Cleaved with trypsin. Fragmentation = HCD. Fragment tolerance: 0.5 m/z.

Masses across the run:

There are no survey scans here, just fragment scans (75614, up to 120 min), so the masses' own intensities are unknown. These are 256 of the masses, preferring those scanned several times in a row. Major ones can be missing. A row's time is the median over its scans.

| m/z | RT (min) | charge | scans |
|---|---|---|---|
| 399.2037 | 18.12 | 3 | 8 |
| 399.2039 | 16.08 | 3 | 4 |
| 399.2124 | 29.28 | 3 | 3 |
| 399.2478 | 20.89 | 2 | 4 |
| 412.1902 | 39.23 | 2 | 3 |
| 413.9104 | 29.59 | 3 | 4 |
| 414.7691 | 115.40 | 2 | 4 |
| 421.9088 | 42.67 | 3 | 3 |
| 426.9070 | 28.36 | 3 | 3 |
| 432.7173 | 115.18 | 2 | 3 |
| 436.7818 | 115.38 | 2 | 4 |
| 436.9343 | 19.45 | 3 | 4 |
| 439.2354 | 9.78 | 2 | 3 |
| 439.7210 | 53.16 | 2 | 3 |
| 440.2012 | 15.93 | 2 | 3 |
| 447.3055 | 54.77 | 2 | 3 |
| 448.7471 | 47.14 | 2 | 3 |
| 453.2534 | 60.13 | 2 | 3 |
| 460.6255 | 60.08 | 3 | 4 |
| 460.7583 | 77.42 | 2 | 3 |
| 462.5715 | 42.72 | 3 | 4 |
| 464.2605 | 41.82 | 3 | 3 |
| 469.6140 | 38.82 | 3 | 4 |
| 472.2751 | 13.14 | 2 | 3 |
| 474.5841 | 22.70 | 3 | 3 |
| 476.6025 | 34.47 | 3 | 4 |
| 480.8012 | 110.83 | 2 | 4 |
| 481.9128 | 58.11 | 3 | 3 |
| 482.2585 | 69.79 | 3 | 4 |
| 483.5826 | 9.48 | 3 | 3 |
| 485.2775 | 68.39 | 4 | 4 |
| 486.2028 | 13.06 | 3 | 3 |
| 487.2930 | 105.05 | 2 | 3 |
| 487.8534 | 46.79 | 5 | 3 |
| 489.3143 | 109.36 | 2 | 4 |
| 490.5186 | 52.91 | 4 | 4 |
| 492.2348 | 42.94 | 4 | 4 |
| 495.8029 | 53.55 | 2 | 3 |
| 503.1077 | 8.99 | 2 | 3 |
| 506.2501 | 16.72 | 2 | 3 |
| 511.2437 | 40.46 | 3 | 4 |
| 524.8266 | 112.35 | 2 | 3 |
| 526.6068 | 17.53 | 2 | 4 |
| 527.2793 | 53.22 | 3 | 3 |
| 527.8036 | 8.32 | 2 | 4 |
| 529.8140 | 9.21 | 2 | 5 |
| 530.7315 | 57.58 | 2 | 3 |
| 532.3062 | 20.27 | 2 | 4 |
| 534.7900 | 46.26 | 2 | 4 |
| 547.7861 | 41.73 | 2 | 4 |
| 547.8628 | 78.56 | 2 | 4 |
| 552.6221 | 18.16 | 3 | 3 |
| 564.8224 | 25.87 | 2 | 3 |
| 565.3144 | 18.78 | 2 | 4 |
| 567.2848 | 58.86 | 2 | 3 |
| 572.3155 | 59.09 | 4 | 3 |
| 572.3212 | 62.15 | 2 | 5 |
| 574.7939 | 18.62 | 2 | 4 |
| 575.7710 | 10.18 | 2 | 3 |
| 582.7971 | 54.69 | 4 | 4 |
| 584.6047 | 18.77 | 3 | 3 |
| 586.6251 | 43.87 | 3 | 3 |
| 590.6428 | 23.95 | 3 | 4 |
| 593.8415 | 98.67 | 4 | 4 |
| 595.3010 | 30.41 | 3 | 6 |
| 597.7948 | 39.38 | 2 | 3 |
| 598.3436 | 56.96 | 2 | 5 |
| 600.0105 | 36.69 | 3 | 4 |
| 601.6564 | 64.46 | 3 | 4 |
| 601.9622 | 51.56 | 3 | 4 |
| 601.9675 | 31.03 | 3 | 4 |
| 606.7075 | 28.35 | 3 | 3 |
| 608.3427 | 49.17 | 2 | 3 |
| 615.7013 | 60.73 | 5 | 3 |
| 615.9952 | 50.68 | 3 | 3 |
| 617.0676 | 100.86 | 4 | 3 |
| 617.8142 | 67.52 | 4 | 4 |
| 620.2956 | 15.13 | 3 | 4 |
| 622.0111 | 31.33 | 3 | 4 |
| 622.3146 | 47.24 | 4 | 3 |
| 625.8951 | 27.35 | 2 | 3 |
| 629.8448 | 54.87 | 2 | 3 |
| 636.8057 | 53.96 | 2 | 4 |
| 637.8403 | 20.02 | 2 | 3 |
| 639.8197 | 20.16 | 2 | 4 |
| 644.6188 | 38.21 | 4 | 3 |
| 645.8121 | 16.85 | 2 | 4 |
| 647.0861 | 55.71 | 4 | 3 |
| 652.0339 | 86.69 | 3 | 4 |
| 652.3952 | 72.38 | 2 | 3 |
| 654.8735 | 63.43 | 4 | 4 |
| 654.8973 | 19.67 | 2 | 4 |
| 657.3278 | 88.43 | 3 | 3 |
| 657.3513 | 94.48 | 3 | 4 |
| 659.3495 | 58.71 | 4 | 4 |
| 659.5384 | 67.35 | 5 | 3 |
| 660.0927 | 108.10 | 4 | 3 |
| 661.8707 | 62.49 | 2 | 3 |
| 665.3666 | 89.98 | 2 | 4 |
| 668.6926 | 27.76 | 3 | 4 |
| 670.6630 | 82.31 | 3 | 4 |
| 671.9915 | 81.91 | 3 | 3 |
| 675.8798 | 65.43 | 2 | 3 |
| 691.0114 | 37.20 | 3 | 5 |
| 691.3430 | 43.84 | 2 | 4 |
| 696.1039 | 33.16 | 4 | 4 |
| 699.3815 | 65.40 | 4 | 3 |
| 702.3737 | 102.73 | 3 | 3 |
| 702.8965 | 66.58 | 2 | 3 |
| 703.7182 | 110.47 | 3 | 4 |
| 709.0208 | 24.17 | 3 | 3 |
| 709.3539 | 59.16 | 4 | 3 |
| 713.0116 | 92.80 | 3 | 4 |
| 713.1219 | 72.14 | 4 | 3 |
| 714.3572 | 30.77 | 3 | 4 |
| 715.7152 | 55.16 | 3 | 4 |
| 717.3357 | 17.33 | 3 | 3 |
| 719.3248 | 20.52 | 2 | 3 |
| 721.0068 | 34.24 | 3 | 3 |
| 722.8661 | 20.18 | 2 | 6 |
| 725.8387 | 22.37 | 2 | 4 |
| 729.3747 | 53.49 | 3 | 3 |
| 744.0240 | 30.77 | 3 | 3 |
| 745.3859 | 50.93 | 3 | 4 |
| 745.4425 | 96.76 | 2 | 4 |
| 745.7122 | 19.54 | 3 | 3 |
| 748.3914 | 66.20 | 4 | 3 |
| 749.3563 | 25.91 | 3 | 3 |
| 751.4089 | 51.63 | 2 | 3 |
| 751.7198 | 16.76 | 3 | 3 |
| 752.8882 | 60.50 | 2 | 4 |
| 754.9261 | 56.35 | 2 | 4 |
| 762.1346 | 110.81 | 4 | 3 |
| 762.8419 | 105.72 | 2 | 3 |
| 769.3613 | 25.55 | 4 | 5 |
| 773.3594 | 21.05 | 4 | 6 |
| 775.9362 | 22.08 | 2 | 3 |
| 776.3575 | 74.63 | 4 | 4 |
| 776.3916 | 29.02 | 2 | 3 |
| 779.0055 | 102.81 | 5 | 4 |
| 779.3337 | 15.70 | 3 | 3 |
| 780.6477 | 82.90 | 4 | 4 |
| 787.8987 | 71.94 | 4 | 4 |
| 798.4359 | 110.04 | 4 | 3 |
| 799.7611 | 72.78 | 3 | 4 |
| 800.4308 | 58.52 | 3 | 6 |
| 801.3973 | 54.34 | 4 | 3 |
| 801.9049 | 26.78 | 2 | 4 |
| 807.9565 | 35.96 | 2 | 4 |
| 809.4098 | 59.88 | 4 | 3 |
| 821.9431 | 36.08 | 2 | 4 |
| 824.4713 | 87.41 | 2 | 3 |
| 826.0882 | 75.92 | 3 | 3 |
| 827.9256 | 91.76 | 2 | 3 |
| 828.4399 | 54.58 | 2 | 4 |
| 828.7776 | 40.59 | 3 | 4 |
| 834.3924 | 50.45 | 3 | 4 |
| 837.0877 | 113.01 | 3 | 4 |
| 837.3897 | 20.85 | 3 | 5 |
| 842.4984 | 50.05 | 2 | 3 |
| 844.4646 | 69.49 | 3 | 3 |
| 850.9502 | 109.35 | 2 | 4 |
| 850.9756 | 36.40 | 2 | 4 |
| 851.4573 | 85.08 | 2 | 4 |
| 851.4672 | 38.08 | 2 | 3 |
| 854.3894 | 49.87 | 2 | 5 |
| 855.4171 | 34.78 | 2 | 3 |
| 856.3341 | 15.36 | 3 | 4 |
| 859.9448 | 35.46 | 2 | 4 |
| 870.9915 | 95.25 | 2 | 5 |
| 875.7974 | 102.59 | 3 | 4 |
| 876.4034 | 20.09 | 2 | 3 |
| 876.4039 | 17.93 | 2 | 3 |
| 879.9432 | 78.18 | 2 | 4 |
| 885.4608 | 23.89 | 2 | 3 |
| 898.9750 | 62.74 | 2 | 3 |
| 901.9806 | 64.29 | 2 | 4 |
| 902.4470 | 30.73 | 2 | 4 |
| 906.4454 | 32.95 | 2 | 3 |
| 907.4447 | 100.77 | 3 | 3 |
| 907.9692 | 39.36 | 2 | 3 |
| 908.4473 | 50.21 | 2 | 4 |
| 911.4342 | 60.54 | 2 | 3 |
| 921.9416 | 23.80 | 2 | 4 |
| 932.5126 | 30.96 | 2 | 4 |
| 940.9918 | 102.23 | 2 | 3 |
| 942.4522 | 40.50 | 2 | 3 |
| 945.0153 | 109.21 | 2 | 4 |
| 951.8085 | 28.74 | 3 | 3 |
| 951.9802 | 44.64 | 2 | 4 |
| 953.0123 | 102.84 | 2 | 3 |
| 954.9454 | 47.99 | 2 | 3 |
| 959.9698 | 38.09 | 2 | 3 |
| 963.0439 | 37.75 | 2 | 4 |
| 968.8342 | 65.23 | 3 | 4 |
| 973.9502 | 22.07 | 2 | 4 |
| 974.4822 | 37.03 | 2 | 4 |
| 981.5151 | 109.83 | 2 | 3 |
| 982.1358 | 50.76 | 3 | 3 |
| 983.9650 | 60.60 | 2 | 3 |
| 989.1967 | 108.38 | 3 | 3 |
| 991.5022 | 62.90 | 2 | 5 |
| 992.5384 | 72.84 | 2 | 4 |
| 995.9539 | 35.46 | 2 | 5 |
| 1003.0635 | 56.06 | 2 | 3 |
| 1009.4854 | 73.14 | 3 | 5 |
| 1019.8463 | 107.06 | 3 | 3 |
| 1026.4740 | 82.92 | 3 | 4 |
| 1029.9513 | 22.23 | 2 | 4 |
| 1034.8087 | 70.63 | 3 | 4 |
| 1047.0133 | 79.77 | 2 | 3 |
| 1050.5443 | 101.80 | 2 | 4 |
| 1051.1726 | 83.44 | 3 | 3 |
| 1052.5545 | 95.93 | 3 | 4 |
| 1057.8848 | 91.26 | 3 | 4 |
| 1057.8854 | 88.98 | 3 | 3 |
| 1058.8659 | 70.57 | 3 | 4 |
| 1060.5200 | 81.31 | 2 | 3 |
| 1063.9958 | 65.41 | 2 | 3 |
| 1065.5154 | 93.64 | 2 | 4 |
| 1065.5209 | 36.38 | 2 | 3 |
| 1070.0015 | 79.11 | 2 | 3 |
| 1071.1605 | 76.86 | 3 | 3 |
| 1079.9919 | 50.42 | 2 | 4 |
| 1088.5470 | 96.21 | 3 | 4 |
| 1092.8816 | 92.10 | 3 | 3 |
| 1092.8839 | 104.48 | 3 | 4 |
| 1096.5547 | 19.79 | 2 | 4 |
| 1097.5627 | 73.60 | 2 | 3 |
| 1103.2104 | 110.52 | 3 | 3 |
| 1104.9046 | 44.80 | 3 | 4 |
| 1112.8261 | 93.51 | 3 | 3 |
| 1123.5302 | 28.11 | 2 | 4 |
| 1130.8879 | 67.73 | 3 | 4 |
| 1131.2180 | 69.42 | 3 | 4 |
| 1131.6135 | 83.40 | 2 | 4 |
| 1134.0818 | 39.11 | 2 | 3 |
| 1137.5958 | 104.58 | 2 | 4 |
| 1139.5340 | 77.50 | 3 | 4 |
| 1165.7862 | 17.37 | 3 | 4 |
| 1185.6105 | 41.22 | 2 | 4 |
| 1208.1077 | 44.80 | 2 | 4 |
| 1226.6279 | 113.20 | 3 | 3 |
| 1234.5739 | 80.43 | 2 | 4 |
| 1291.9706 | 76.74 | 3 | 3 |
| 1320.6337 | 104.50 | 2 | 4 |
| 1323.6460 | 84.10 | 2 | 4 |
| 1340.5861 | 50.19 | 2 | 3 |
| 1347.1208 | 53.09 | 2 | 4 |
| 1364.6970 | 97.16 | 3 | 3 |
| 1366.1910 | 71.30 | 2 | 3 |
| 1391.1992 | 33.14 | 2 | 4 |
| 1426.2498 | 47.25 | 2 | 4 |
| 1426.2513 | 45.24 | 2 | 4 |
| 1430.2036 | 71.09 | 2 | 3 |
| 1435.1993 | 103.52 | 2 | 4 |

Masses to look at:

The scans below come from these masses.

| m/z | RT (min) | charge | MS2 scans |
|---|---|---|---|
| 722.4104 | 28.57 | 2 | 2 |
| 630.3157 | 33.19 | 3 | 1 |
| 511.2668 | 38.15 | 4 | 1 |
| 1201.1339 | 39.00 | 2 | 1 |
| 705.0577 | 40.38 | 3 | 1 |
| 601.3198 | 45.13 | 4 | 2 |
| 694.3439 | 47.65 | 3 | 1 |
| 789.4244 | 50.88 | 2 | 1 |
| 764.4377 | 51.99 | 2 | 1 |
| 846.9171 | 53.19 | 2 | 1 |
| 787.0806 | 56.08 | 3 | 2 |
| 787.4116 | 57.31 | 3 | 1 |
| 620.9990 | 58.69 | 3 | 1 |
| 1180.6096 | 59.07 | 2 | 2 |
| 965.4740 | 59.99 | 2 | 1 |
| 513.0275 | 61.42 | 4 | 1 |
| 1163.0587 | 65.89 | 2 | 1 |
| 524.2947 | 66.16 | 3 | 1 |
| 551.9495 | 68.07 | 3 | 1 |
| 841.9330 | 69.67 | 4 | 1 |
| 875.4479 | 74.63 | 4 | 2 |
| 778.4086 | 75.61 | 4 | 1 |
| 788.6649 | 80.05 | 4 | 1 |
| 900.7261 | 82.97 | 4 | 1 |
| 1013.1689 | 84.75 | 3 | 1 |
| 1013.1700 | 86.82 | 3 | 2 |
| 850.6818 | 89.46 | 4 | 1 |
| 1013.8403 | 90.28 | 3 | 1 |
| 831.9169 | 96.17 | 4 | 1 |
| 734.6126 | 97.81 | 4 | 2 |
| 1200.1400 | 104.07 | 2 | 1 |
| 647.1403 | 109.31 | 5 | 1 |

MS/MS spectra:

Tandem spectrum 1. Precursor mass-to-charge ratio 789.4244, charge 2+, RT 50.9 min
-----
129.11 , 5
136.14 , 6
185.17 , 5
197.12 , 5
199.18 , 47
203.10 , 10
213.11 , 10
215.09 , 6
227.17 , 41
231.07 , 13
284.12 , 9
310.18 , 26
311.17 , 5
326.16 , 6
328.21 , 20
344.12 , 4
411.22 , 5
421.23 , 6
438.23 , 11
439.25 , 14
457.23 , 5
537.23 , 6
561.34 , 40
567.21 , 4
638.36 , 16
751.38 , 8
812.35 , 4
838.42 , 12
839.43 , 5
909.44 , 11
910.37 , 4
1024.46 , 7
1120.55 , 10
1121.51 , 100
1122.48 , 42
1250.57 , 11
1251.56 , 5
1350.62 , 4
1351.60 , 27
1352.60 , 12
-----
Ion assignments:
1121.51 → y10
199.18 → a2
1122.48 → y10 iso1
227.17 → b2
561.34 → y10++
1351.60 → y12
310.18 → b3-H2O or y2
328.21 → b3
638.36 → y5
439.25 → b4-H2O
838.42 → y7
1352.60 → y12 iso1
1250.57 → y11
909.44 → y8
438.23 → y3
751.38 → y6
421.23 → y3-NH3
537.23 → y4
136.14 → Y immonium
457.23 → b4
839.43 → y7 iso1
129.11 → y1-H2O
910.37 → y8 iso1
Leading candidate: ILTEPN(+0.98)ASITVQYK (0.98)

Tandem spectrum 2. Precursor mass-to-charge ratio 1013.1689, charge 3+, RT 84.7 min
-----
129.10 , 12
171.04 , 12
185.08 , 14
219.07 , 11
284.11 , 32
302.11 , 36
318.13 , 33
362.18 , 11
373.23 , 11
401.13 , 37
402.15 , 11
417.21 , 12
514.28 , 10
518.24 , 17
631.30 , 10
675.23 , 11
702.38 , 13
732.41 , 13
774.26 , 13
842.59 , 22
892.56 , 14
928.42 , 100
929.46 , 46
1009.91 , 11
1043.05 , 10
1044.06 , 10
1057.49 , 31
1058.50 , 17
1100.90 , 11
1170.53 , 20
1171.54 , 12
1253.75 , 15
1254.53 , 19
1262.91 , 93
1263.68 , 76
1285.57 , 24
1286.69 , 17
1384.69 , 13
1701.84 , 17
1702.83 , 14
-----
Ion assignments:
1262.91 → y23++
401.13 → b4
302.11 → b3
318.13 → y3
284.11 → b3-H2O
1701.84 → a16
518.24 → y5
1253.75 → y23-H2O++
185.08 → b2-H2O
702.38 → y7
129.10 → y1-H2O
1100.90 → y20++
373.23 → a4
402.15 → b4 iso1
631.30 → y6
514.28 → b5
1044.06 → y19++
Leading candidate: TTVVIPPQ(+0.98)NDIDLHANDMNFVAIAENGK (0.35); or TTVVIPPQN(+0.98)DIDLHANDMNFVAIAENGK (0.30); or TTVVIPPQNDIDLHAN(+0.98)DMNFVAIAENGK (0.10); or TTVVIPPQNDIDLHANDMN(+0.98)FVAIAENGK (0.10)
These differ only in where the modification sits.

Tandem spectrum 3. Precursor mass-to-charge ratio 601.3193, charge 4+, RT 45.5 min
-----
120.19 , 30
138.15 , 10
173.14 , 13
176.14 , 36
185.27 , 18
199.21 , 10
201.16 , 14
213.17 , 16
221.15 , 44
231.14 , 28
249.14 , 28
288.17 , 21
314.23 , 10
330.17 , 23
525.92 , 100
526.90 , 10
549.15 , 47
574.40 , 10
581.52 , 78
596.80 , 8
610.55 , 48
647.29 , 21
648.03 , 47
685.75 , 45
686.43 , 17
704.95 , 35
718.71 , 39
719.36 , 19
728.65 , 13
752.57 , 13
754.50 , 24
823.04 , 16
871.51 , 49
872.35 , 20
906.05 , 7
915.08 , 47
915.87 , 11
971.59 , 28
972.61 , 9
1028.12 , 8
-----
Ion assignments:
525.92 → y8++
581.52 → y14+++
871.51 → y14++
610.55 → y15+++ or b11-H2O++
549.15 → y13+++
915.08 → y15++
685.75 → y17+++
221.15 → a2
718.71 → y18+++
704.95 → y11++
120.19 → F immonium
231.14 → b2-H2O or b4++
971.59 → y16++
249.14 → b2
754.50 → y12++
330.17 → b3-H2O
288.17 → y2
647.29 → y10++
823.04 → y13++
752.57 → y19+++
574.40 → b5
1028.12 → y17++
596.80 → parent-H2O++++
906.05 → y15-H2O++
Leading candidate: FTVLISPHVN(+0.98)KDARDQYEIR (0.70); or FTVLISPHVNKDARDQ(+0.98)YEIR (0.15)
These differ only in where the modification sits.

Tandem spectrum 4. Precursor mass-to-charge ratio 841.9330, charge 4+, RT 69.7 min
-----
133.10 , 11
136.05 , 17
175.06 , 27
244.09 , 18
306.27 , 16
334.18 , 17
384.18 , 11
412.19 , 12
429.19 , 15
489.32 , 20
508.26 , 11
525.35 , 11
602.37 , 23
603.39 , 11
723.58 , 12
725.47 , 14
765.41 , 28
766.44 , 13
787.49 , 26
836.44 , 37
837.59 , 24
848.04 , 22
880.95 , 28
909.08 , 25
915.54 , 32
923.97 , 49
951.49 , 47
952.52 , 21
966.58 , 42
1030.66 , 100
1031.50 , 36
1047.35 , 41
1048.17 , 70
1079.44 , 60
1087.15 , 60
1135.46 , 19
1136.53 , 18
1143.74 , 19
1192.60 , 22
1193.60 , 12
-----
Ion assignments:
1030.66 → b19++
1087.15 → b20++
1079.44 → y9
951.49 → y8
966.58 → b18++
836.44 → y7
765.41 → y6
175.06 → y1
787.49 → b15++
909.08 → b17++
837.59 → y7 iso1
602.37 → y5
1192.60 → y10
952.52 → y8 iso1
489.32 → y4
1143.74 → b21++
136.05 → Y immonium
766.44 → y6 iso1
1193.60 → y10 iso1
723.58 → b14++
508.26 → b5
525.35 → b15+++
603.39 → y5 iso1
Leading candidate: AVVHTVGPVWRGGEQNEDQLLQDAYLNSLR (0.90)

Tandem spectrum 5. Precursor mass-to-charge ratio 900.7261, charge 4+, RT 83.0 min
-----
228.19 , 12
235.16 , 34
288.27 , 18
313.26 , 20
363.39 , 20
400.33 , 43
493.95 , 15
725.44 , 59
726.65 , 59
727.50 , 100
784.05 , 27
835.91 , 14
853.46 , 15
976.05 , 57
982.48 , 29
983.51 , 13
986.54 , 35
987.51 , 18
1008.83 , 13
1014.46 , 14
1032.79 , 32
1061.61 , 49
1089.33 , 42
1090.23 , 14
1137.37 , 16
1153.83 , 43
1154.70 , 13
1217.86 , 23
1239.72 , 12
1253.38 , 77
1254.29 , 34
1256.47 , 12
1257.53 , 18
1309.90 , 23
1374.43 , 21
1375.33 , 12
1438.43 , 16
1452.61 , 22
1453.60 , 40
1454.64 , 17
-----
Ion assignments:
1253.38 → b23++
726.65 → b20+++
725.44 → y6
976.05 → b18++
400.33 → y3
1153.83 → b21++ or b11
1089.33 → b20++
1032.79 → b19++
982.48 → y8
1309.90 → b24++
1217.86 → b22++
1374.43 → b25++
363.39 → y6++
1438.43 → b26++
853.46 → y7
835.91 → b23+++ or y22+++
983.51 → y8 iso1
228.19 → a3
Leading candidate: AAIDQQLREAGVEEQGRVLIEQAIEQPLDPQR (0.90)

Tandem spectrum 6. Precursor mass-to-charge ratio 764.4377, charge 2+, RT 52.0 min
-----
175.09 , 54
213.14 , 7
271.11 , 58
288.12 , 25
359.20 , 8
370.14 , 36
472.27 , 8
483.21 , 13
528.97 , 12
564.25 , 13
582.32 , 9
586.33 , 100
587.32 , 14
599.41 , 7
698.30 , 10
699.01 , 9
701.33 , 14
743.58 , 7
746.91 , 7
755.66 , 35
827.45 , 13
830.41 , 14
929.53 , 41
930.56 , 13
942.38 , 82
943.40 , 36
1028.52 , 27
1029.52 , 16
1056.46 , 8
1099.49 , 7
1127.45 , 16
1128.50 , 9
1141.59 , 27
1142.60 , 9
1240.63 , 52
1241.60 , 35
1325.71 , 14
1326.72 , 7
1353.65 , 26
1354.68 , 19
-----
Ion assignments:
586.33 → y5
942.38 → b8
271.11 → b2-NH3
175.09 → y1
1240.63 → y11
929.53 → y8
370.14 → b3-NH3
943.40 → b8 iso1
1241.60 → y11 iso1
755.66 → parent-H2O++
1028.52 → y9
1141.59 → y10
1353.65 → b12
288.12 → b2 or y2
1354.68 → b12 iso1
1127.45 → b10
1029.52 → y9 iso1
587.32 → y5 iso1
830.41 → y7
701.33 → y6
1325.71 → a12
827.45 → b7
483.21 → b4-NH3
930.56 → y8 iso1
564.25 → b10++
528.97 → b9++
698.30 → b6
582.32 → b5-NH3
1142.60 → y10 iso1
1128.50 → b10 iso1
699.01 → y12++
1056.46 → b9
359.20 → a3
599.41 → b5
1099.49 → a10
Leading candidate: MRVLVVEDNALLR (0.99)

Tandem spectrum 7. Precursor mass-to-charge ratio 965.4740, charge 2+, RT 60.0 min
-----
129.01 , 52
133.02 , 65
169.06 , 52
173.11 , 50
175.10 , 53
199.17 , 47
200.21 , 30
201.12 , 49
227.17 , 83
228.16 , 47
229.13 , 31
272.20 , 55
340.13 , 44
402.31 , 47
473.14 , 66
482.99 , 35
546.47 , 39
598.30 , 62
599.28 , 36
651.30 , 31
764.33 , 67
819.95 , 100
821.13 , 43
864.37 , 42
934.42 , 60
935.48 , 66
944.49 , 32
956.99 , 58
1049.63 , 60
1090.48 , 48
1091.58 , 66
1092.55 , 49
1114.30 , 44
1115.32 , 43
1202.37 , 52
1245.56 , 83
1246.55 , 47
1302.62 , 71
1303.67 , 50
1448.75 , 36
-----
Ion assignments:
1245.56 → y11
1302.62 → y12
764.33 → y6
473.14 → y4
934.42 → y8
1049.63 → y9
272.20 → b3
175.10 → y1
173.11 → a2
1303.67 → y12 iso1
201.12 → b2
1246.55 → y11 iso1
402.31 → y3
Leading candidate: AEAANGNGPVDAVYQAINR (0.99)

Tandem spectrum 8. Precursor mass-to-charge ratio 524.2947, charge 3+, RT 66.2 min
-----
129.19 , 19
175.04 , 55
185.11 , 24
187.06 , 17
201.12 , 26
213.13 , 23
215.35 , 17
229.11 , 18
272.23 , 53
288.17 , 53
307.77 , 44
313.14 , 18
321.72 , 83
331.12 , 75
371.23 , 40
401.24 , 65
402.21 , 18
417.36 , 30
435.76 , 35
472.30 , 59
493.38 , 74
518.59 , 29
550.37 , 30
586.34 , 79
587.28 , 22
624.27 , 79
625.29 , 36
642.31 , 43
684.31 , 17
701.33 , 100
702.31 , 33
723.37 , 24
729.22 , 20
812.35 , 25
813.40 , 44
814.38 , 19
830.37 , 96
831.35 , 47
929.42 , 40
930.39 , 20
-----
Against scan 6, the neutral mass is about 43.00 Da heavier. The peaks in common include scan 6's y5, y6, y7 and y8. Moved by the same mass, divided by the ion's charge: scan 6's b9++ to 550.37.
Ion assignments:
701.33 → y6
830.37 → y7
321.72 → b5++
586.34 → y5
331.12 → b2
493.38 → b8++
401.24 → y3
472.30 → y4
175.04 → y1 or b1
272.23 → b4++
288.17 → y2
831.35 → y7 iso1
642.31 → b5 or b11++
371.23 → b6++
929.42 → y8
435.76 → b7++
702.31 → y6 iso1
550.37 → b9++
518.59 → parent-H2O+++
201.12 → y3++
812.35 → y7-H2O
723.37 → b6-H2O
587.28 → y5 iso1
930.39 → y8 iso1
313.14 → b2-H2O
684.31 → y6-NH3
Leading candidate: (+43.01)-MRVLVVEDNALLR (0.85)

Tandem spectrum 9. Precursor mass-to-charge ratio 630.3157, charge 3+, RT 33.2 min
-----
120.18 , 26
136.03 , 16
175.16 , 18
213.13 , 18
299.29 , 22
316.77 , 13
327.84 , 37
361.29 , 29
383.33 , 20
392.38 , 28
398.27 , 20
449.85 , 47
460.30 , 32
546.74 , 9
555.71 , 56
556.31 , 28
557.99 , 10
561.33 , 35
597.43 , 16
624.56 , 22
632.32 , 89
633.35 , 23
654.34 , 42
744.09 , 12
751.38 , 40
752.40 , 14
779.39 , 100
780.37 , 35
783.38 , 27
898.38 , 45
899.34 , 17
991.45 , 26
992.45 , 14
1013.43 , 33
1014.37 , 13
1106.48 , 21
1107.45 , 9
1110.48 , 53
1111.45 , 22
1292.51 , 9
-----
Ion assignments:
779.39 → b6
632.32 → b5
555.71 → y10++
1110.48 → y10
449.85 → y8++
898.38 → y8
654.34 → y6
751.38 → a6
327.84 → y6++
780.37 → b6 iso1
561.33 → b4
1013.43 → y9
460.30 → y4
361.29 → y3
392.38 → y7++
783.38 → y7
991.45 → b8
120.18 → F immonium
633.35 → b5 iso1
1111.45 → y10 iso1
624.56 → parent-H2O+++
299.29 → y5++
1106.48 → b9
398.27 → b3
175.16 → y1
899.34 → y8 iso1
136.03 → Y immonium
597.43 → y5
992.45 → b8 iso1
316.77 → b5++
1014.37 → y9 iso1
1107.45 → b9 iso1
546.74 → y10-H2O++
1292.51 → b11
Leading candidate: RIQYAFPDN(+0.98)EGHVSVR (0.99)

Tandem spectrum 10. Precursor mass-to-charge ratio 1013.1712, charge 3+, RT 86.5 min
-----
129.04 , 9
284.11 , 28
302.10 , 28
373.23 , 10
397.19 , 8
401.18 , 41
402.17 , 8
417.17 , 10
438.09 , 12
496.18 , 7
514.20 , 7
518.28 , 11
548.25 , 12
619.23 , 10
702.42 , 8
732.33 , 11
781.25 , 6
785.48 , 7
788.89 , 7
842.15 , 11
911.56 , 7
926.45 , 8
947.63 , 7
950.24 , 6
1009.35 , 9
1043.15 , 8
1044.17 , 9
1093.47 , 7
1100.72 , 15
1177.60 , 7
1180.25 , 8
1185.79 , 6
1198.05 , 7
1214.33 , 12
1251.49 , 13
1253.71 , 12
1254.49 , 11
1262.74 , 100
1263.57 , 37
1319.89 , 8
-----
Ion assignments:
1262.74 → y23++
401.18 → b4
302.10 → b3
284.11 → b3-H2O
1251.49 → b23-H2O++
1214.33 → y22++
1253.71 → y23-H2O++
842.15 → y23+++
518.28 → y5
373.23 → a4
1044.17 → y19++
129.04 → y1-H2O
402.17 → b4 iso1
702.42 → y7
496.18 → b5-H2O
514.20 → b5
Leading candidate: TTVVIPPQ(+0.98)NDIDLHANDMNFVAIAENGK (0.30); or TTVVIPPQN(+0.98)DIDLHANDMNFVAIAENGK (0.20); or TTVVIPPQNDIDLHANDMN(+0.98)FVAIAENGK (0.20); or TTVVIPPQNDIDLHAN(+0.98)DMNFVAIAENGK (0.15)
These differ only in where the modification sits.

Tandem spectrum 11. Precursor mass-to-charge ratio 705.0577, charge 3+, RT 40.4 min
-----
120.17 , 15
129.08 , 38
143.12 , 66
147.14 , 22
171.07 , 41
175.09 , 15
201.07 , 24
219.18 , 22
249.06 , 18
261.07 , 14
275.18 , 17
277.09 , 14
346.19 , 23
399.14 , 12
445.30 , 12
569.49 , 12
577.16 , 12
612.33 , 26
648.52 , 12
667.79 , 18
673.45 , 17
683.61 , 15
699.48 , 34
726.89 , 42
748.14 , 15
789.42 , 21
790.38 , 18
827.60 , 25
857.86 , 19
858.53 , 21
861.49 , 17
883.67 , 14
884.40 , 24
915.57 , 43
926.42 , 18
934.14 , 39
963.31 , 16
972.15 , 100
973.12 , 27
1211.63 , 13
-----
Ion assignments:
972.15 → y17++
143.12 → a2
915.57 → y16++
171.07 → b2
129.08 → y1-H2O
699.48 → parent-H2O+++
884.40 → y8-H2O
147.14 → y1
789.42 → y7
857.86 → y15++
275.18 → y2
1211.63 → b11
399.14 → b4
648.52 → y17+++
569.49 → y5-H2O
Leading candidate: AVLDLRVNQSDISDAQIKK (0.90)

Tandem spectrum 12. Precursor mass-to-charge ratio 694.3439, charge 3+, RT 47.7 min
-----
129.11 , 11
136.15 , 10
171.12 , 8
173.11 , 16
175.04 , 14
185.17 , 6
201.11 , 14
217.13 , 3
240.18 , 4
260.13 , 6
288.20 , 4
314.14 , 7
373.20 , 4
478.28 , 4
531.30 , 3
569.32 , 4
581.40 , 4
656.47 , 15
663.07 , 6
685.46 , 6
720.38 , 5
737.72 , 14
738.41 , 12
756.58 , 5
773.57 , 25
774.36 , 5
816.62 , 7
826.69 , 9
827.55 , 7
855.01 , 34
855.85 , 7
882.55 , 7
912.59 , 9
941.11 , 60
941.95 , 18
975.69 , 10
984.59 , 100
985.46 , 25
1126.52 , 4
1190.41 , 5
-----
Ion assignments:
984.59 → y17++
941.11 → y16++
855.01 → y14++
773.57 → y13++
173.11 → a2
656.47 → y11++
175.04 → y1
201.11 → b2
737.72 → y12++
975.69 → y17-H2O++
136.15 → Y immonium
912.59 → y15++
240.18 → b3-H2O
373.20 → b4
569.32 → y5
1126.52 → b10
478.28 → y8++
Leading candidate: ISGDYAYGWLRTETGVHR (0.99)

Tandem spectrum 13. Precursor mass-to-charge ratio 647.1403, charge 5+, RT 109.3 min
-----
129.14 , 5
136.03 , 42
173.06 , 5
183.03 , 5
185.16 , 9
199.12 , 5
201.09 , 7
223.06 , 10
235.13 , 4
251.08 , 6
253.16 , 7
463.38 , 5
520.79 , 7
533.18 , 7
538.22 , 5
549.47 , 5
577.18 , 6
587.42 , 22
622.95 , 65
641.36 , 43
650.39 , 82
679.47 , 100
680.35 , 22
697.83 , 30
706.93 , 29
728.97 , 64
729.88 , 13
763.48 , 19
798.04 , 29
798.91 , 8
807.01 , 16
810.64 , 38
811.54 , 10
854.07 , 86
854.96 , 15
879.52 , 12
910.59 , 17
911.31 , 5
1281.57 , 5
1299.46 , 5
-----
Ion assignments:
679.47 → y11++
854.07 → y14++
650.39 → b11++
622.95 → y10++
728.97 → y12++
136.03 → Y immonium
810.64 → y13++
697.83 → b12-H2O++
706.93 → b12++
798.04 → b14-H2O++
587.42 → y9++
910.59 → y15++
807.01 → b14++
879.52 → b15-H2O++
253.16 → b2
520.79 → b8++
549.47 → b9++
1299.46 → b11
1281.57 → b11-H2O
538.22 → b4
235.13 → b2-H2O
Leading candidate: HN(+0.98)ERLEFLGDSILSYVIANALYHRFPR (0.85)

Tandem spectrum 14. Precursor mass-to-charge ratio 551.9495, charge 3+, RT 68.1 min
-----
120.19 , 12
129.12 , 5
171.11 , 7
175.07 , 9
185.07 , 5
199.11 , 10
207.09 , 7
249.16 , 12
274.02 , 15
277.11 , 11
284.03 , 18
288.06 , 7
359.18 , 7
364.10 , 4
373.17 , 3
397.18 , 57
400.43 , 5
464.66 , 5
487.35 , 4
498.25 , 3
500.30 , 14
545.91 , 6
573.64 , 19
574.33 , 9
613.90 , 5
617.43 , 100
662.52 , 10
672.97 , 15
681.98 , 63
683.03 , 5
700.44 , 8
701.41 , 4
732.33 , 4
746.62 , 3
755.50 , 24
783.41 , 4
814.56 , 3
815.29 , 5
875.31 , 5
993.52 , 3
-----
Ion assignments:
617.43 → y11++
681.98 → y12++
755.50 → y13++
573.64 → y10++
672.97 → y12-H2O++
274.02 → b3-H2O
500.30 → y9++
120.19 → F immonium
175.07 → y1
359.18 → y3
464.66 → y8++
783.41 → y7-NH3
Leading candidate: GSFESFAQAVRDIAR (0.99)

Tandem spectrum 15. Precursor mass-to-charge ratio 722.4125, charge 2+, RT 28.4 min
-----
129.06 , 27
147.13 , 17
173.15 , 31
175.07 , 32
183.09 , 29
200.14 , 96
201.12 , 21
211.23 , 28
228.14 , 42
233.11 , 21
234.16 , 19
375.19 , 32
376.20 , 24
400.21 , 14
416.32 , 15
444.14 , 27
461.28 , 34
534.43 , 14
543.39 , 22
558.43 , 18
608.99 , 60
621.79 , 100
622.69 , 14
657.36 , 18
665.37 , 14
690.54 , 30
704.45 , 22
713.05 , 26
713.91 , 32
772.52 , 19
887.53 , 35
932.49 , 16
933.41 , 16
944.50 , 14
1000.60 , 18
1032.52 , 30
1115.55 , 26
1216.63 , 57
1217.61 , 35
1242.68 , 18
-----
Ion assignments:
200.14 → a2
608.99 → y10++
1216.63 → y10
228.14 → b2
887.53 → y7
1217.61 → y10 iso1
175.07 → y1
444.14 → b4
1115.55 → y9
772.52 → y6
1000.60 → y8
657.36 → y5
558.43 → y9++
416.32 → y3
665.37 → y11++
Leading candidate: NITDIDDKIIKR (0.99)

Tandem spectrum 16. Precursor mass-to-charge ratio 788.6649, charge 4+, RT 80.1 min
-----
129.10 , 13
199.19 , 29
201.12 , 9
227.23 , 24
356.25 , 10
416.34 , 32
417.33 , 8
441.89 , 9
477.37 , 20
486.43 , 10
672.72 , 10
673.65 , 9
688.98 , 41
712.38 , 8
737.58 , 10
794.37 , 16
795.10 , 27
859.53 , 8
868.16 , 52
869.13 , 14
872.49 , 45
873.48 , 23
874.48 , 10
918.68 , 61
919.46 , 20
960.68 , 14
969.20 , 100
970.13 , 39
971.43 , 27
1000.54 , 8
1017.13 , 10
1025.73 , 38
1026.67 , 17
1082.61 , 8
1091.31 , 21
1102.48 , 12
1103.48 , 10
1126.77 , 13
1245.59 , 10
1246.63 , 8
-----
Ion assignments:
969.20 → y16++
918.68 → y15++
868.16 → y14++
872.49 → y7
1025.73 → y17++
416.34 → y3
199.19 → a2
971.43 → b9
227.23 → b2
873.48 → y7 iso1
1091.31 → y18++
794.37 → y13++
1126.77 → y19++
129.10 → y1-H2O
1102.48 → b10
356.25 → b3
737.58 → y12++
486.43 → b9++
1245.59 → b22++ or y10
1103.48 → b10 iso1
417.33 → y3 iso1
1000.54 → y8
712.38 → b6
Leading candidate: LLEAK(+43.01)NSTAMLTTFNEVNMKPIMDLRK (0.75)

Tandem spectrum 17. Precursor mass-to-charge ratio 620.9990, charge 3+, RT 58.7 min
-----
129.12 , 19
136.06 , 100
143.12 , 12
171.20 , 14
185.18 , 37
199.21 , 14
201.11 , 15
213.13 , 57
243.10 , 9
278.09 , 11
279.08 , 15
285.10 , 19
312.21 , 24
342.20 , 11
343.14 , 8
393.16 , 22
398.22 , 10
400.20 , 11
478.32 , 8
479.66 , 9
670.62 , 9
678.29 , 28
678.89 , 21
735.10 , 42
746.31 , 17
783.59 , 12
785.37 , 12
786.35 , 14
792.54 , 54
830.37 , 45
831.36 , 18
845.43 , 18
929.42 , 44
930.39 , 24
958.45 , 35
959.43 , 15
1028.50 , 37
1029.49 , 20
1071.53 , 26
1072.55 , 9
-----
Ion assignments:
136.06 → Y immonium
792.54 → y14++
735.10 → y13++
958.45 → y8
678.29 → y12++
1071.53 → y9
393.16 → b4
845.43 → y7
746.31 → y6
959.43 → y8 iso1
785.37 → b15-NH3++ or b15-H2O++
783.59 → y14-H2O++
278.09 → b3
1072.55 → y9 iso1
479.66 → y8++
478.32 → a5
Leading candidate: GGYDINGLILVEREGQK (0.90)

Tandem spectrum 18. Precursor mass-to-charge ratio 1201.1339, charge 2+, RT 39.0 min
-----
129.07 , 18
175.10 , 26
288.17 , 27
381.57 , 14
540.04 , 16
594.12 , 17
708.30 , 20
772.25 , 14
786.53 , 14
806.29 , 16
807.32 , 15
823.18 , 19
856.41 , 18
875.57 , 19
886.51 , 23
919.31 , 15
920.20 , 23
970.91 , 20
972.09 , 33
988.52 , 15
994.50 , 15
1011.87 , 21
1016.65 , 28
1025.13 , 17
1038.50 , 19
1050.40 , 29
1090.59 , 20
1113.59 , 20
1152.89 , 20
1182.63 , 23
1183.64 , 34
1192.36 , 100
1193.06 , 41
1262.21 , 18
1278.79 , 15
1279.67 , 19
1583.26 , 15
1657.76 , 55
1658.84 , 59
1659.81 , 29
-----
Ion assignments:
1192.36 → parent-H2O++
1193.06 → parent-NH3++
1050.40 → y8
288.17 → y2
175.10 → y1
708.30 → y5
970.91 → y16++
1090.59 → b10-H2O
806.29 → y6-NH3
994.50 → b9
Leading candidate: FTVLISPHVNKDARDQYEIR (0.90)

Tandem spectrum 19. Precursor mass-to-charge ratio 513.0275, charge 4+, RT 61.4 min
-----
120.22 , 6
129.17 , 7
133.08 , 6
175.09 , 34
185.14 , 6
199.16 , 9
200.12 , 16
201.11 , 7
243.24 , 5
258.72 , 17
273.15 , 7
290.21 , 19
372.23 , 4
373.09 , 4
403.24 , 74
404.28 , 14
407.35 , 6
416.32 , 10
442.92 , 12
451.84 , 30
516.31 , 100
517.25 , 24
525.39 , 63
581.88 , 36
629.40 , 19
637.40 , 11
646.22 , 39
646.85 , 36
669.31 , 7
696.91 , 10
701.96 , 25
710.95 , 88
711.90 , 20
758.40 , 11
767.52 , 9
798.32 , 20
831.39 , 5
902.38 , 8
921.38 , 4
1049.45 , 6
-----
Ion assignments:
516.31 → y4
710.95 → b12++
403.24 → y3
525.39 → b9++
646.22 → b11++
581.88 → b10++
175.09 → y1
451.84 → b8++
701.96 → b12-H2O++
517.25 → y4 iso1
290.21 → y2
629.40 → y5
258.72 → y4++
404.28 → y3 iso1
442.92 → b8-H2O++
637.40 → b11-H2O++
758.40 → y6
416.32 → b7++
767.52 → b13++
902.38 → b8
273.15 → y2-NH3
201.11 → b2
120.22 → F immonium
1049.45 → b9
831.39 → b7
Leading candidate: EASHRHLAFIEEILLDR (0.99)

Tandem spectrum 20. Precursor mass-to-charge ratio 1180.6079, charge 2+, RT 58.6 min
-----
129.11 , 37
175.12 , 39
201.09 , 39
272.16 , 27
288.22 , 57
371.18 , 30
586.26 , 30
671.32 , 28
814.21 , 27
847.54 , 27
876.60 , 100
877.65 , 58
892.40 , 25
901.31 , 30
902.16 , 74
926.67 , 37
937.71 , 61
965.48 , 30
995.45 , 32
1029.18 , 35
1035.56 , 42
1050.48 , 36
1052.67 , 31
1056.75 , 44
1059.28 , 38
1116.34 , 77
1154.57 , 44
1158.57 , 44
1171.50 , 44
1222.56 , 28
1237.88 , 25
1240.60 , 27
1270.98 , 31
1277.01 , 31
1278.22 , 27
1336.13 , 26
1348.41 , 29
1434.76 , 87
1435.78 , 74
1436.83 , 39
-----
Ion assignments:
288.22 → y2
1056.75 → y9
1171.50 → parent-H2O++
175.12 → y1
201.09 → b2
995.45 → y18++
371.18 → b4
586.26 → y5
671.32 → a8
272.16 → a3
Leading candidate: TVVADGVGQGYKEVQ(+0.98)EISPNLR (0.40); or TVVADGVGQGYKEVQEISPN(+0.98)LR (0.30)
These differ only in where the modification sits.

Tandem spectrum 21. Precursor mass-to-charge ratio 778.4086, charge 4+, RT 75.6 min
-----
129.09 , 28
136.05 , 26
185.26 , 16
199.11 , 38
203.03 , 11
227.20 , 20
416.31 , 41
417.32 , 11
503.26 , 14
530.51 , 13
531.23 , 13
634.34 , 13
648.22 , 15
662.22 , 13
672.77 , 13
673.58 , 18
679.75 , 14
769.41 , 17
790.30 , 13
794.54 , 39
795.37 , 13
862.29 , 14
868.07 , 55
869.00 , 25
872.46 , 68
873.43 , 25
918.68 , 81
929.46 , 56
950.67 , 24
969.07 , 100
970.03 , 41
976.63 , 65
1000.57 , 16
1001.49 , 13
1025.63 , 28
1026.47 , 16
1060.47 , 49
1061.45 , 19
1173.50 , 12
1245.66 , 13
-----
Ion assignments:
969.07 → y16++
918.68 → y15++
872.46 → y7
929.46 → b9
868.07 → y14++
1060.47 → b10
416.31 → y3
794.54 → y13++
199.11 → a2
1025.63 → y17++
129.09 → y1-H2O
873.43 → y7 iso1
227.20 → b2
1061.45 → b10 iso1
1000.57 → y8
1245.66 → y10
672.77 → y11++
662.22 → y5
531.23 → y4
1173.50 → b11
417.32 → y3 iso1
Leading candidate: LLEAKN(+0.98)STAMLTTFNEVNMKPIMDLRK via the M+1 peak (0.90)

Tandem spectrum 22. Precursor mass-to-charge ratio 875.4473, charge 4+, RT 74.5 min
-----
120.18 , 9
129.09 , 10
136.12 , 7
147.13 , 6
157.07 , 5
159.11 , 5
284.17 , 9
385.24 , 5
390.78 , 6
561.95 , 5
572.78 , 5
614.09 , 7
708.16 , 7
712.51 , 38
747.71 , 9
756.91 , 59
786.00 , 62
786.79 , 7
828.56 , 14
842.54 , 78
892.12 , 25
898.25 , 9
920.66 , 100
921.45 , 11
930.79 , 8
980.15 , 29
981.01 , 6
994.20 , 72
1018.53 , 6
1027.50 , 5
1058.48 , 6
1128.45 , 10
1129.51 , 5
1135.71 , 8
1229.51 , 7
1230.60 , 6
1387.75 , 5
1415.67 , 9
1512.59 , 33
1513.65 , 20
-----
Ion assignments:
920.66 → b17++
842.54 → b15++
994.20 → b18++
786.00 → b14++
756.91 → y13++
712.51 → b13++
1512.59 → y13
892.12 → b16++
1513.65 → y13 iso1
129.09 → y1-H2O
1128.45 → y9
120.18 → F immonium
1415.67 → y12
898.25 → y7
1135.71 → b21++
1229.51 → y10
614.09 → b17+++
390.78 → b7++
147.13 → y1
1027.50 → y8
1129.51 → y9 iso1
561.95 → b15+++
Leading candidate: LRAARPDIQISSDFIVGFPGETTEDFEKTMK (0.90)

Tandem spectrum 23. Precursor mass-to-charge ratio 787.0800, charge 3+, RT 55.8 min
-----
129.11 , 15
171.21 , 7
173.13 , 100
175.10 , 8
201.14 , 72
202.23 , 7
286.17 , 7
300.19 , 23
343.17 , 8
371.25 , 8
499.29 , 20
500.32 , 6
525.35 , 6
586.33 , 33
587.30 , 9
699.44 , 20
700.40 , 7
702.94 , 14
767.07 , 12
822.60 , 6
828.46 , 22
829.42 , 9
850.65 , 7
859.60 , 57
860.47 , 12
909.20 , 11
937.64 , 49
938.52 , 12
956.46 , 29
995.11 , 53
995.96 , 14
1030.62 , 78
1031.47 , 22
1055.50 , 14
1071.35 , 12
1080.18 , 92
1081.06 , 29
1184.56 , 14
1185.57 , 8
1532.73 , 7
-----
Ion assignments:
173.13 → a2
1080.18 → y20++
1030.62 → y19++
201.14 → b2
859.60 → y15++
995.11 → y18++
937.64 → y17++
586.33 → y5
956.46 → y8
300.19 → b3
828.46 → y7
499.29 → y4
699.44 → y6
1055.50 → y9
1184.56 → y10
767.07 → y13++
909.20 → y16++
829.42 → y7 iso1
587.30 → y5 iso1
343.17 → a4
175.10 → y1
1185.57 → y10 iso1
371.25 → b4
850.65 → y15-H2O++
1532.73 → y13
700.40 → y6 iso1
500.32 → y4 iso1
525.35 → b6-H2O
Leading candidate: TVVADGVGQGYKEVQEISPNLR (0.99)

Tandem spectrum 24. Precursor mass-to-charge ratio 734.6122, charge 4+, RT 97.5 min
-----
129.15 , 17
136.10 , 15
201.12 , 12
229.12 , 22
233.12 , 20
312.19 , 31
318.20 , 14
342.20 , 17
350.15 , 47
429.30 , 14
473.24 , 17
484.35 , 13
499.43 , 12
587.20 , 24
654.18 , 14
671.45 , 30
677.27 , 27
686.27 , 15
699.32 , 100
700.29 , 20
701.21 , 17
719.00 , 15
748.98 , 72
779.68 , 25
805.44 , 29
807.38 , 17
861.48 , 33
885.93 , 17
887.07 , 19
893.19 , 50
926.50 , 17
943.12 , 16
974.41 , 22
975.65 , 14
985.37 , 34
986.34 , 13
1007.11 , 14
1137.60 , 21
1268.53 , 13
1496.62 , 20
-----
Ion assignments:
748.98 → y12++
985.37 → b9
861.48 → y7
312.19 → y2
805.44 → y13++
677.27 → y5
587.20 → b5
974.41 → y8
1137.60 → y9
1496.62 → y12
807.38 → y21+++
926.50 → y15++
136.10 → Y immonium
686.27 → b6
429.30 → b8++
986.34 → b9 iso1
484.35 → b9-H2O++
1268.53 → y10
Leading candidate: DRPM(+15.99)AVNGQVEILPMMYLALSYDHR (0.99)

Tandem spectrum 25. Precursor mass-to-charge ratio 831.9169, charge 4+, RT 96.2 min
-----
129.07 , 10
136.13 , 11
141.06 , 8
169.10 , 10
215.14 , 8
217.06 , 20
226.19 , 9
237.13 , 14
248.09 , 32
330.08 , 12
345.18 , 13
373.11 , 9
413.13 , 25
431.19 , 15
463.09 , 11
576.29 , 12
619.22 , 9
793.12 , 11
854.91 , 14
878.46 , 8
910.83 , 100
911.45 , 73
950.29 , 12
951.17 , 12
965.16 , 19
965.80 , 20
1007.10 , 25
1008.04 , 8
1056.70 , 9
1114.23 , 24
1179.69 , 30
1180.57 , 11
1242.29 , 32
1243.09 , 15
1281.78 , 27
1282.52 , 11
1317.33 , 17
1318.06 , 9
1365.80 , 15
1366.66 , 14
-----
Ion assignments:
910.83 → y24+++
248.09 → y2
1179.69 → y20++
1281.78 → y22++
413.13 → b4-H2O
1007.10 → y17++
1114.23 → y19++
217.06 → b2
965.16 → y25+++
1317.33 → y23++
431.19 → b4
1365.80 → y24++
854.91 → y22+++
345.18 → y3-H2O
330.08 → b3
576.29 → b5-H2O
950.29 → y16++
136.13 → Y immonium
793.12 → y13++
129.07 → y1-H2O
1056.70 → y18++
878.46 → y23+++
Leading candidate: TDITYPAGFMDVISIDKTGENFRLIYDTK via the M+1 peak (0.40)

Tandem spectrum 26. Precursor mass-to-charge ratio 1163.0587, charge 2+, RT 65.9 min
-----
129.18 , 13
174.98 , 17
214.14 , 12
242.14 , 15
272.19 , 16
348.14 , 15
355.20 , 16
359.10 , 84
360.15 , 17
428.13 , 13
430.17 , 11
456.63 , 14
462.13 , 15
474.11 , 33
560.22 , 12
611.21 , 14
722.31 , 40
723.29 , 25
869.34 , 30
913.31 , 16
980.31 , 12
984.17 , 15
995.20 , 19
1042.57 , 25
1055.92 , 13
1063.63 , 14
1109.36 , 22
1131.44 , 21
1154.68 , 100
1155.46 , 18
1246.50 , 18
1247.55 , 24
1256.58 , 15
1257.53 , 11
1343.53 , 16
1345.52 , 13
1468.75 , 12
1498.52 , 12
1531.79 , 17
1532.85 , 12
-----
Ion assignments:
359.10 → y3
722.31 → y6-H2O
474.11 → y4
1042.57 → y19++
1109.36 → y11
995.20 → y9
360.15 → y3 iso1
174.98 → y1
355.20 → b3
272.19 → y2
1343.53 → y13
984.17 → b18++
1256.58 → y12 or b11-NH3
242.14 → b2
611.21 → y5
214.14 → a2
Leading candidate: QLLQELQESFGGPTGEHN(+0.98)SPR (0.98)

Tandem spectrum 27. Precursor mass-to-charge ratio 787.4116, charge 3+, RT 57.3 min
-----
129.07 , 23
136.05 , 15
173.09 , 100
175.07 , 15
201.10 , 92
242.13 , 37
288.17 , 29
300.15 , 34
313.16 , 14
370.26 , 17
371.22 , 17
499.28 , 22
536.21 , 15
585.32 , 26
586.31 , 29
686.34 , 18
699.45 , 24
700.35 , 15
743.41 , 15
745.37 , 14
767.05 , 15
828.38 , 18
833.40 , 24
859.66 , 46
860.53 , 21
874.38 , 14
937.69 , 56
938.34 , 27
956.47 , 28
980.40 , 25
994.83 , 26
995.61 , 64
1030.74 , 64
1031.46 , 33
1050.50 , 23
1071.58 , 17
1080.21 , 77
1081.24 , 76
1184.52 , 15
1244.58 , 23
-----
Ion assignments:
173.09 → a2
201.10 → b2
1080.21 → y20++
1030.74 → y19++
937.69 → y17++
859.66 → y15++
300.15 → b3
288.17 → y2
586.31 → y5
956.47 → y8
994.83 → y18++
699.45 → y6 or b8
499.28 → y4
828.38 → y7
371.22 → b4
767.05 → y13++
1184.52 → y10
175.07 → y1
136.05 → Y immonium
Leading candidate: TVVADGVGQGYKEVQEISPNLR via the M+1 peak (0.85); or TVVADGVGQ(+0.98)GYKEVQEISPNLR (0.05)
Either deamidation, or the instrument picked a heavier isotope.

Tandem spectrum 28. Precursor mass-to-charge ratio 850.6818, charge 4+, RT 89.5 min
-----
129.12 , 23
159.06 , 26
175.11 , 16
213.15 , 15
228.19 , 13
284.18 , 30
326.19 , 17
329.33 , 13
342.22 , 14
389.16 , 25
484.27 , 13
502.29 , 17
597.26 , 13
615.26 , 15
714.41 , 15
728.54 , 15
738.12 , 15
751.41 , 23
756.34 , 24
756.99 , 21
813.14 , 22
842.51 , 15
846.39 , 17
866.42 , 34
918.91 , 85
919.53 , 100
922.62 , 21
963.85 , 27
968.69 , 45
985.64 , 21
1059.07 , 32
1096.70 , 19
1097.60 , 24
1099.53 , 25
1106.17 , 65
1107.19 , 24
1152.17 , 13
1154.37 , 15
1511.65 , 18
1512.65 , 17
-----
Ion assignments:
866.42 → y7
1059.07 → y18++
284.18 → b3
963.85 → y24+++
159.06 → W immonium
1097.60 → b10
751.41 → y6
985.64 → y17++
1096.70 → b19++
846.39 → parent-H2O++++
175.11 → y1
842.51 → y14++
1154.37 → b20++
1152.17 → y19++
Leading candidate: LGIVKPWN(+0.98)STWFANTKEFADNLDSDFKVR (0.65); or LGIVKPWNSTWFANTKEFADNLDSDFKVR via the M+1 peak (0.05)
Either deamidation, or the instrument picked a heavier isotope.

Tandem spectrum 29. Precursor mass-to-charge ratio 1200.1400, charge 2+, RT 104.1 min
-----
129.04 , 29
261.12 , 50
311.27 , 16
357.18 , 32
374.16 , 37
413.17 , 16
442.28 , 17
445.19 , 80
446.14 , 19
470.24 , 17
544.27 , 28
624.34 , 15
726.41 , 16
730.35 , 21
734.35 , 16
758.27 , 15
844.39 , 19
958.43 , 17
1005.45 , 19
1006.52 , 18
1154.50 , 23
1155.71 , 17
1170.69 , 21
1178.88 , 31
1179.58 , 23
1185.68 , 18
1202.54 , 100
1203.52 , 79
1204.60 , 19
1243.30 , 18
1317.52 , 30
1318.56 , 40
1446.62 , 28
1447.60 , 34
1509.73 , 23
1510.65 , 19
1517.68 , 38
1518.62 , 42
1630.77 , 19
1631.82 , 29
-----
Ion assignments:
1202.54 → y10
445.19 → y4
1203.52 → y10 iso1
261.12 → y2
1518.62 → y13 iso1
1517.68 → y13
374.16 → y3
357.18 → y3-NH3
1317.52 → y11
129.04 → y1-H2O
544.27 → y5
1446.62 → y12
1179.58 → b11-H2O
730.35 → y6
1630.77 → y14
446.14 → y4 iso1
844.39 → y7
442.28 → a5
958.43 → y8
470.24 → b5
624.34 → b6-NH3
Leading candidate: ISLGVK(+43.01)QLAEDPFNNWVALNK (0.90)

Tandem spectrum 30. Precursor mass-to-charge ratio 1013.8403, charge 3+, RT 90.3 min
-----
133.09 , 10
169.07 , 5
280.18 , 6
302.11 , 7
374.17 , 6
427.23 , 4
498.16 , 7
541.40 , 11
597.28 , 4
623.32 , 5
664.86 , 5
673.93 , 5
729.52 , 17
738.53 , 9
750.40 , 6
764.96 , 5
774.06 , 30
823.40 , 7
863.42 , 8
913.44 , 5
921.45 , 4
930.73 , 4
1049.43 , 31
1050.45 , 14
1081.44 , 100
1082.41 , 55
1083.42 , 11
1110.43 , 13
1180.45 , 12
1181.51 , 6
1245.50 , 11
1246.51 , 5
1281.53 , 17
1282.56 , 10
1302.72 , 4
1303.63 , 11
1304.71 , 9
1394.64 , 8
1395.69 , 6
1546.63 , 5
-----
Ion assignments:
1081.44 → y9
1082.41 → y9 iso1
1049.43 → b9
774.06 → b14++ or y14-H2O++
729.52 → b13-H2O++
1281.53 → y11
1050.45 → b9 iso1
1180.45 → y10
541.40 → y9++
1245.50 → b11
1282.56 → y11 iso1
738.53 → b13++ or y13-H2O++
863.42 → b7
1394.64 → y12
823.40 → b15++
302.11 → y5++
374.17 → y3
1395.69 → y12 iso1
1181.51 → y10 iso1
913.44 → y7
1246.51 → b11 iso1
1546.63 → b14
764.96 → b14-H2O++
673.93 → b12++
623.32 → b11++
921.45 → b17-H2O++
930.73 → b17++
Leading candidate: (+42.01)-KTAEDYLGEPVTEAVITVPAYFNDAQR (0.40); or K(+42.01)TAEDYLGEPVTEAVITVPAYFNDAQR (0.30)
These differ only in where the modification sits.

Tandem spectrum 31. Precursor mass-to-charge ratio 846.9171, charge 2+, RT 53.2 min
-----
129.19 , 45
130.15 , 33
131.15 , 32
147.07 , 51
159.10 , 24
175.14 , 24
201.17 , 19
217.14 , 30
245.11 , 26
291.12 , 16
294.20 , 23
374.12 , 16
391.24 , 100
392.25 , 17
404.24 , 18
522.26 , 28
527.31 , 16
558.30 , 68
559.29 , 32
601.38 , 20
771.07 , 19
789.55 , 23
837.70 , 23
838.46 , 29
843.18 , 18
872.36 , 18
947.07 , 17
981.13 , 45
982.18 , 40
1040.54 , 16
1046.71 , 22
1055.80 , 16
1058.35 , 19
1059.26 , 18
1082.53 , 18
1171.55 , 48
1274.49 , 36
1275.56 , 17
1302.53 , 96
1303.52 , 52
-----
Ion assignments:
391.24 → y3
1302.53 → b11
1303.52 → b11 iso1
147.07 → y1
1171.55 → b10
129.19 → y1-H2O
217.14 → a2
522.26 → y4
245.11 → b2
837.70 → parent-H2O++
789.55 → y13++
294.20 → y2
601.38 → b5
1058.35 → b9
872.36 → b7
392.25 → y3 iso1
374.12 → b3
1040.54 → b9-H2O
Leading candidate: DEEVQRDVSIMPFK (0.99)

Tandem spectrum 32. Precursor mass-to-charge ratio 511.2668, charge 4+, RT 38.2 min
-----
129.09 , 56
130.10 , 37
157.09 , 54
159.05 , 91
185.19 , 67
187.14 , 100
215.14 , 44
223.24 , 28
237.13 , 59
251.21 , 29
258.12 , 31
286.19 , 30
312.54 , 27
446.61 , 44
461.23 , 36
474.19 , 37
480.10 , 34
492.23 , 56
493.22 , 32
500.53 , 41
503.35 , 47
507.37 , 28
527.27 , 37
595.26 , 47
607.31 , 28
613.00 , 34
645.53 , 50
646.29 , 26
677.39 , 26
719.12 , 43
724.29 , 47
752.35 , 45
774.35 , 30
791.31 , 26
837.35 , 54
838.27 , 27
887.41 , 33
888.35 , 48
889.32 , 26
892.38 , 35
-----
Ion assignments:
159.05 → W immonium
237.13 → b2
492.23 → b5
129.09 → y1-H2O
503.35 → y9++
752.35 → b7
474.19 → b5-H2O
461.23 → y4
892.38 → y8
774.35 → y7-NH3
286.19 → y2-NH3
677.39 → y6
791.31 → y7 or b14++
Leading candidate: HVPGTPYWVITNTN(+0.98)TGRK (0.80)

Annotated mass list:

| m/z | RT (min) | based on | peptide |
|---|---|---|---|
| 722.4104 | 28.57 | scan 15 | NITDIDDKIIKR |
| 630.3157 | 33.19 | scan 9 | RIQYAFPDN(+0.98)EGHVSVR |
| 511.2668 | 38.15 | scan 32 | HVPGTPYWVITNTN(+0.98)TGRK (uncertain) |
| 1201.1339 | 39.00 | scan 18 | FTVLISPHVNKDARDQYEIR |
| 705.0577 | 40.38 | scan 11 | AVLDLRVNQSDISDAQIKK |
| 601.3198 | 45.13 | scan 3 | FTVLISPHVN(+0.98)KDARDQYEIR (site uncertain) |
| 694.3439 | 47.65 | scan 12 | ISGDYAYGWLRTETGVHR |
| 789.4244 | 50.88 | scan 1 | ILTEPN(+0.98)ASITVQYK |
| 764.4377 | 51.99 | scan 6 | MRVLVVEDNALLR |
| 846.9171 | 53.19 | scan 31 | DEEVQRDVSIMPFK |
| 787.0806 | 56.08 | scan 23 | TVVADGVGQGYKEVQEISPNLR |
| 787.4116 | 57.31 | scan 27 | TVVADGVGQGYKEVQEISPNLR via the M+1 peak |
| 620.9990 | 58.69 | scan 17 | GGYDINGLILVEREGQK |
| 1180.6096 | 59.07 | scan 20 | TVVADGVGQGYKEVQ(+0.98)EISPNLR (only a guess) |
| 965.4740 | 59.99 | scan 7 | AEAANGNGPVDAVYQAINR |
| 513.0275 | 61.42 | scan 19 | EASHRHLAFIEEILLDR |
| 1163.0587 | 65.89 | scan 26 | QLLQELQESFGGPTGEHN(+0.98)SPR |
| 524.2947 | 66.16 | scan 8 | (+43.01)-MRVLVVEDNALLR |
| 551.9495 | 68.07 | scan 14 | GSFESFAQAVRDIAR |
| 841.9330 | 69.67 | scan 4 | AVVHTVGPVWRGGEQNEDQLLQDAYLNSLR |
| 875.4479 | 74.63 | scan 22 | LRAARPDIQISSDFIVGFPGETTEDFEKTMK |
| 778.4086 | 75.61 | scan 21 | LLEAKN(+0.98)STAMLTTFNEVNMKPIMDLRK via the M+1 peak |
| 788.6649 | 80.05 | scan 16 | LLEAK(+43.01)NSTAMLTTFNEVNMKPIMDLRK (uncertain) |
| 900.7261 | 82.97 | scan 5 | AAIDQQLREAGVEEQGRVLIEQAIEQPLDPQR |
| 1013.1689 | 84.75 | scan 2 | TTVVIPPQ(+0.98)NDIDLHANDMNFVAIAENGK (site uncertain) |
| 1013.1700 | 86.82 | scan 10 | TTVVIPPQ(+0.98)NDIDLHANDMNFVAIAENGK (only a guess) |
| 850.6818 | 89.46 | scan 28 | LGIVKPWN(+0.98)STWFANTKEFADNLDSDFKVR (uncertain) |
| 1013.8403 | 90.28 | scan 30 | (+42.01)-KTAEDYLGEPVTEAVITVPAYFNDAQR (only a guess) |
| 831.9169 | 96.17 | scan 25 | TDITYPAGFMDVISIDKTGENFRLIYDTK via the M+1 peak (only a guess) |
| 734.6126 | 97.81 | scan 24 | DRPM(+15.99)AVNGQVEILPMMYLALSYDHR |
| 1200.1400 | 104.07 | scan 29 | ISLGVK(+43.01)QLAEDPFNNWVALNK |
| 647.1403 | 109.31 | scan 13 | HN(+0.98)ERLEFLGDSILSYVIANALYHRFPR |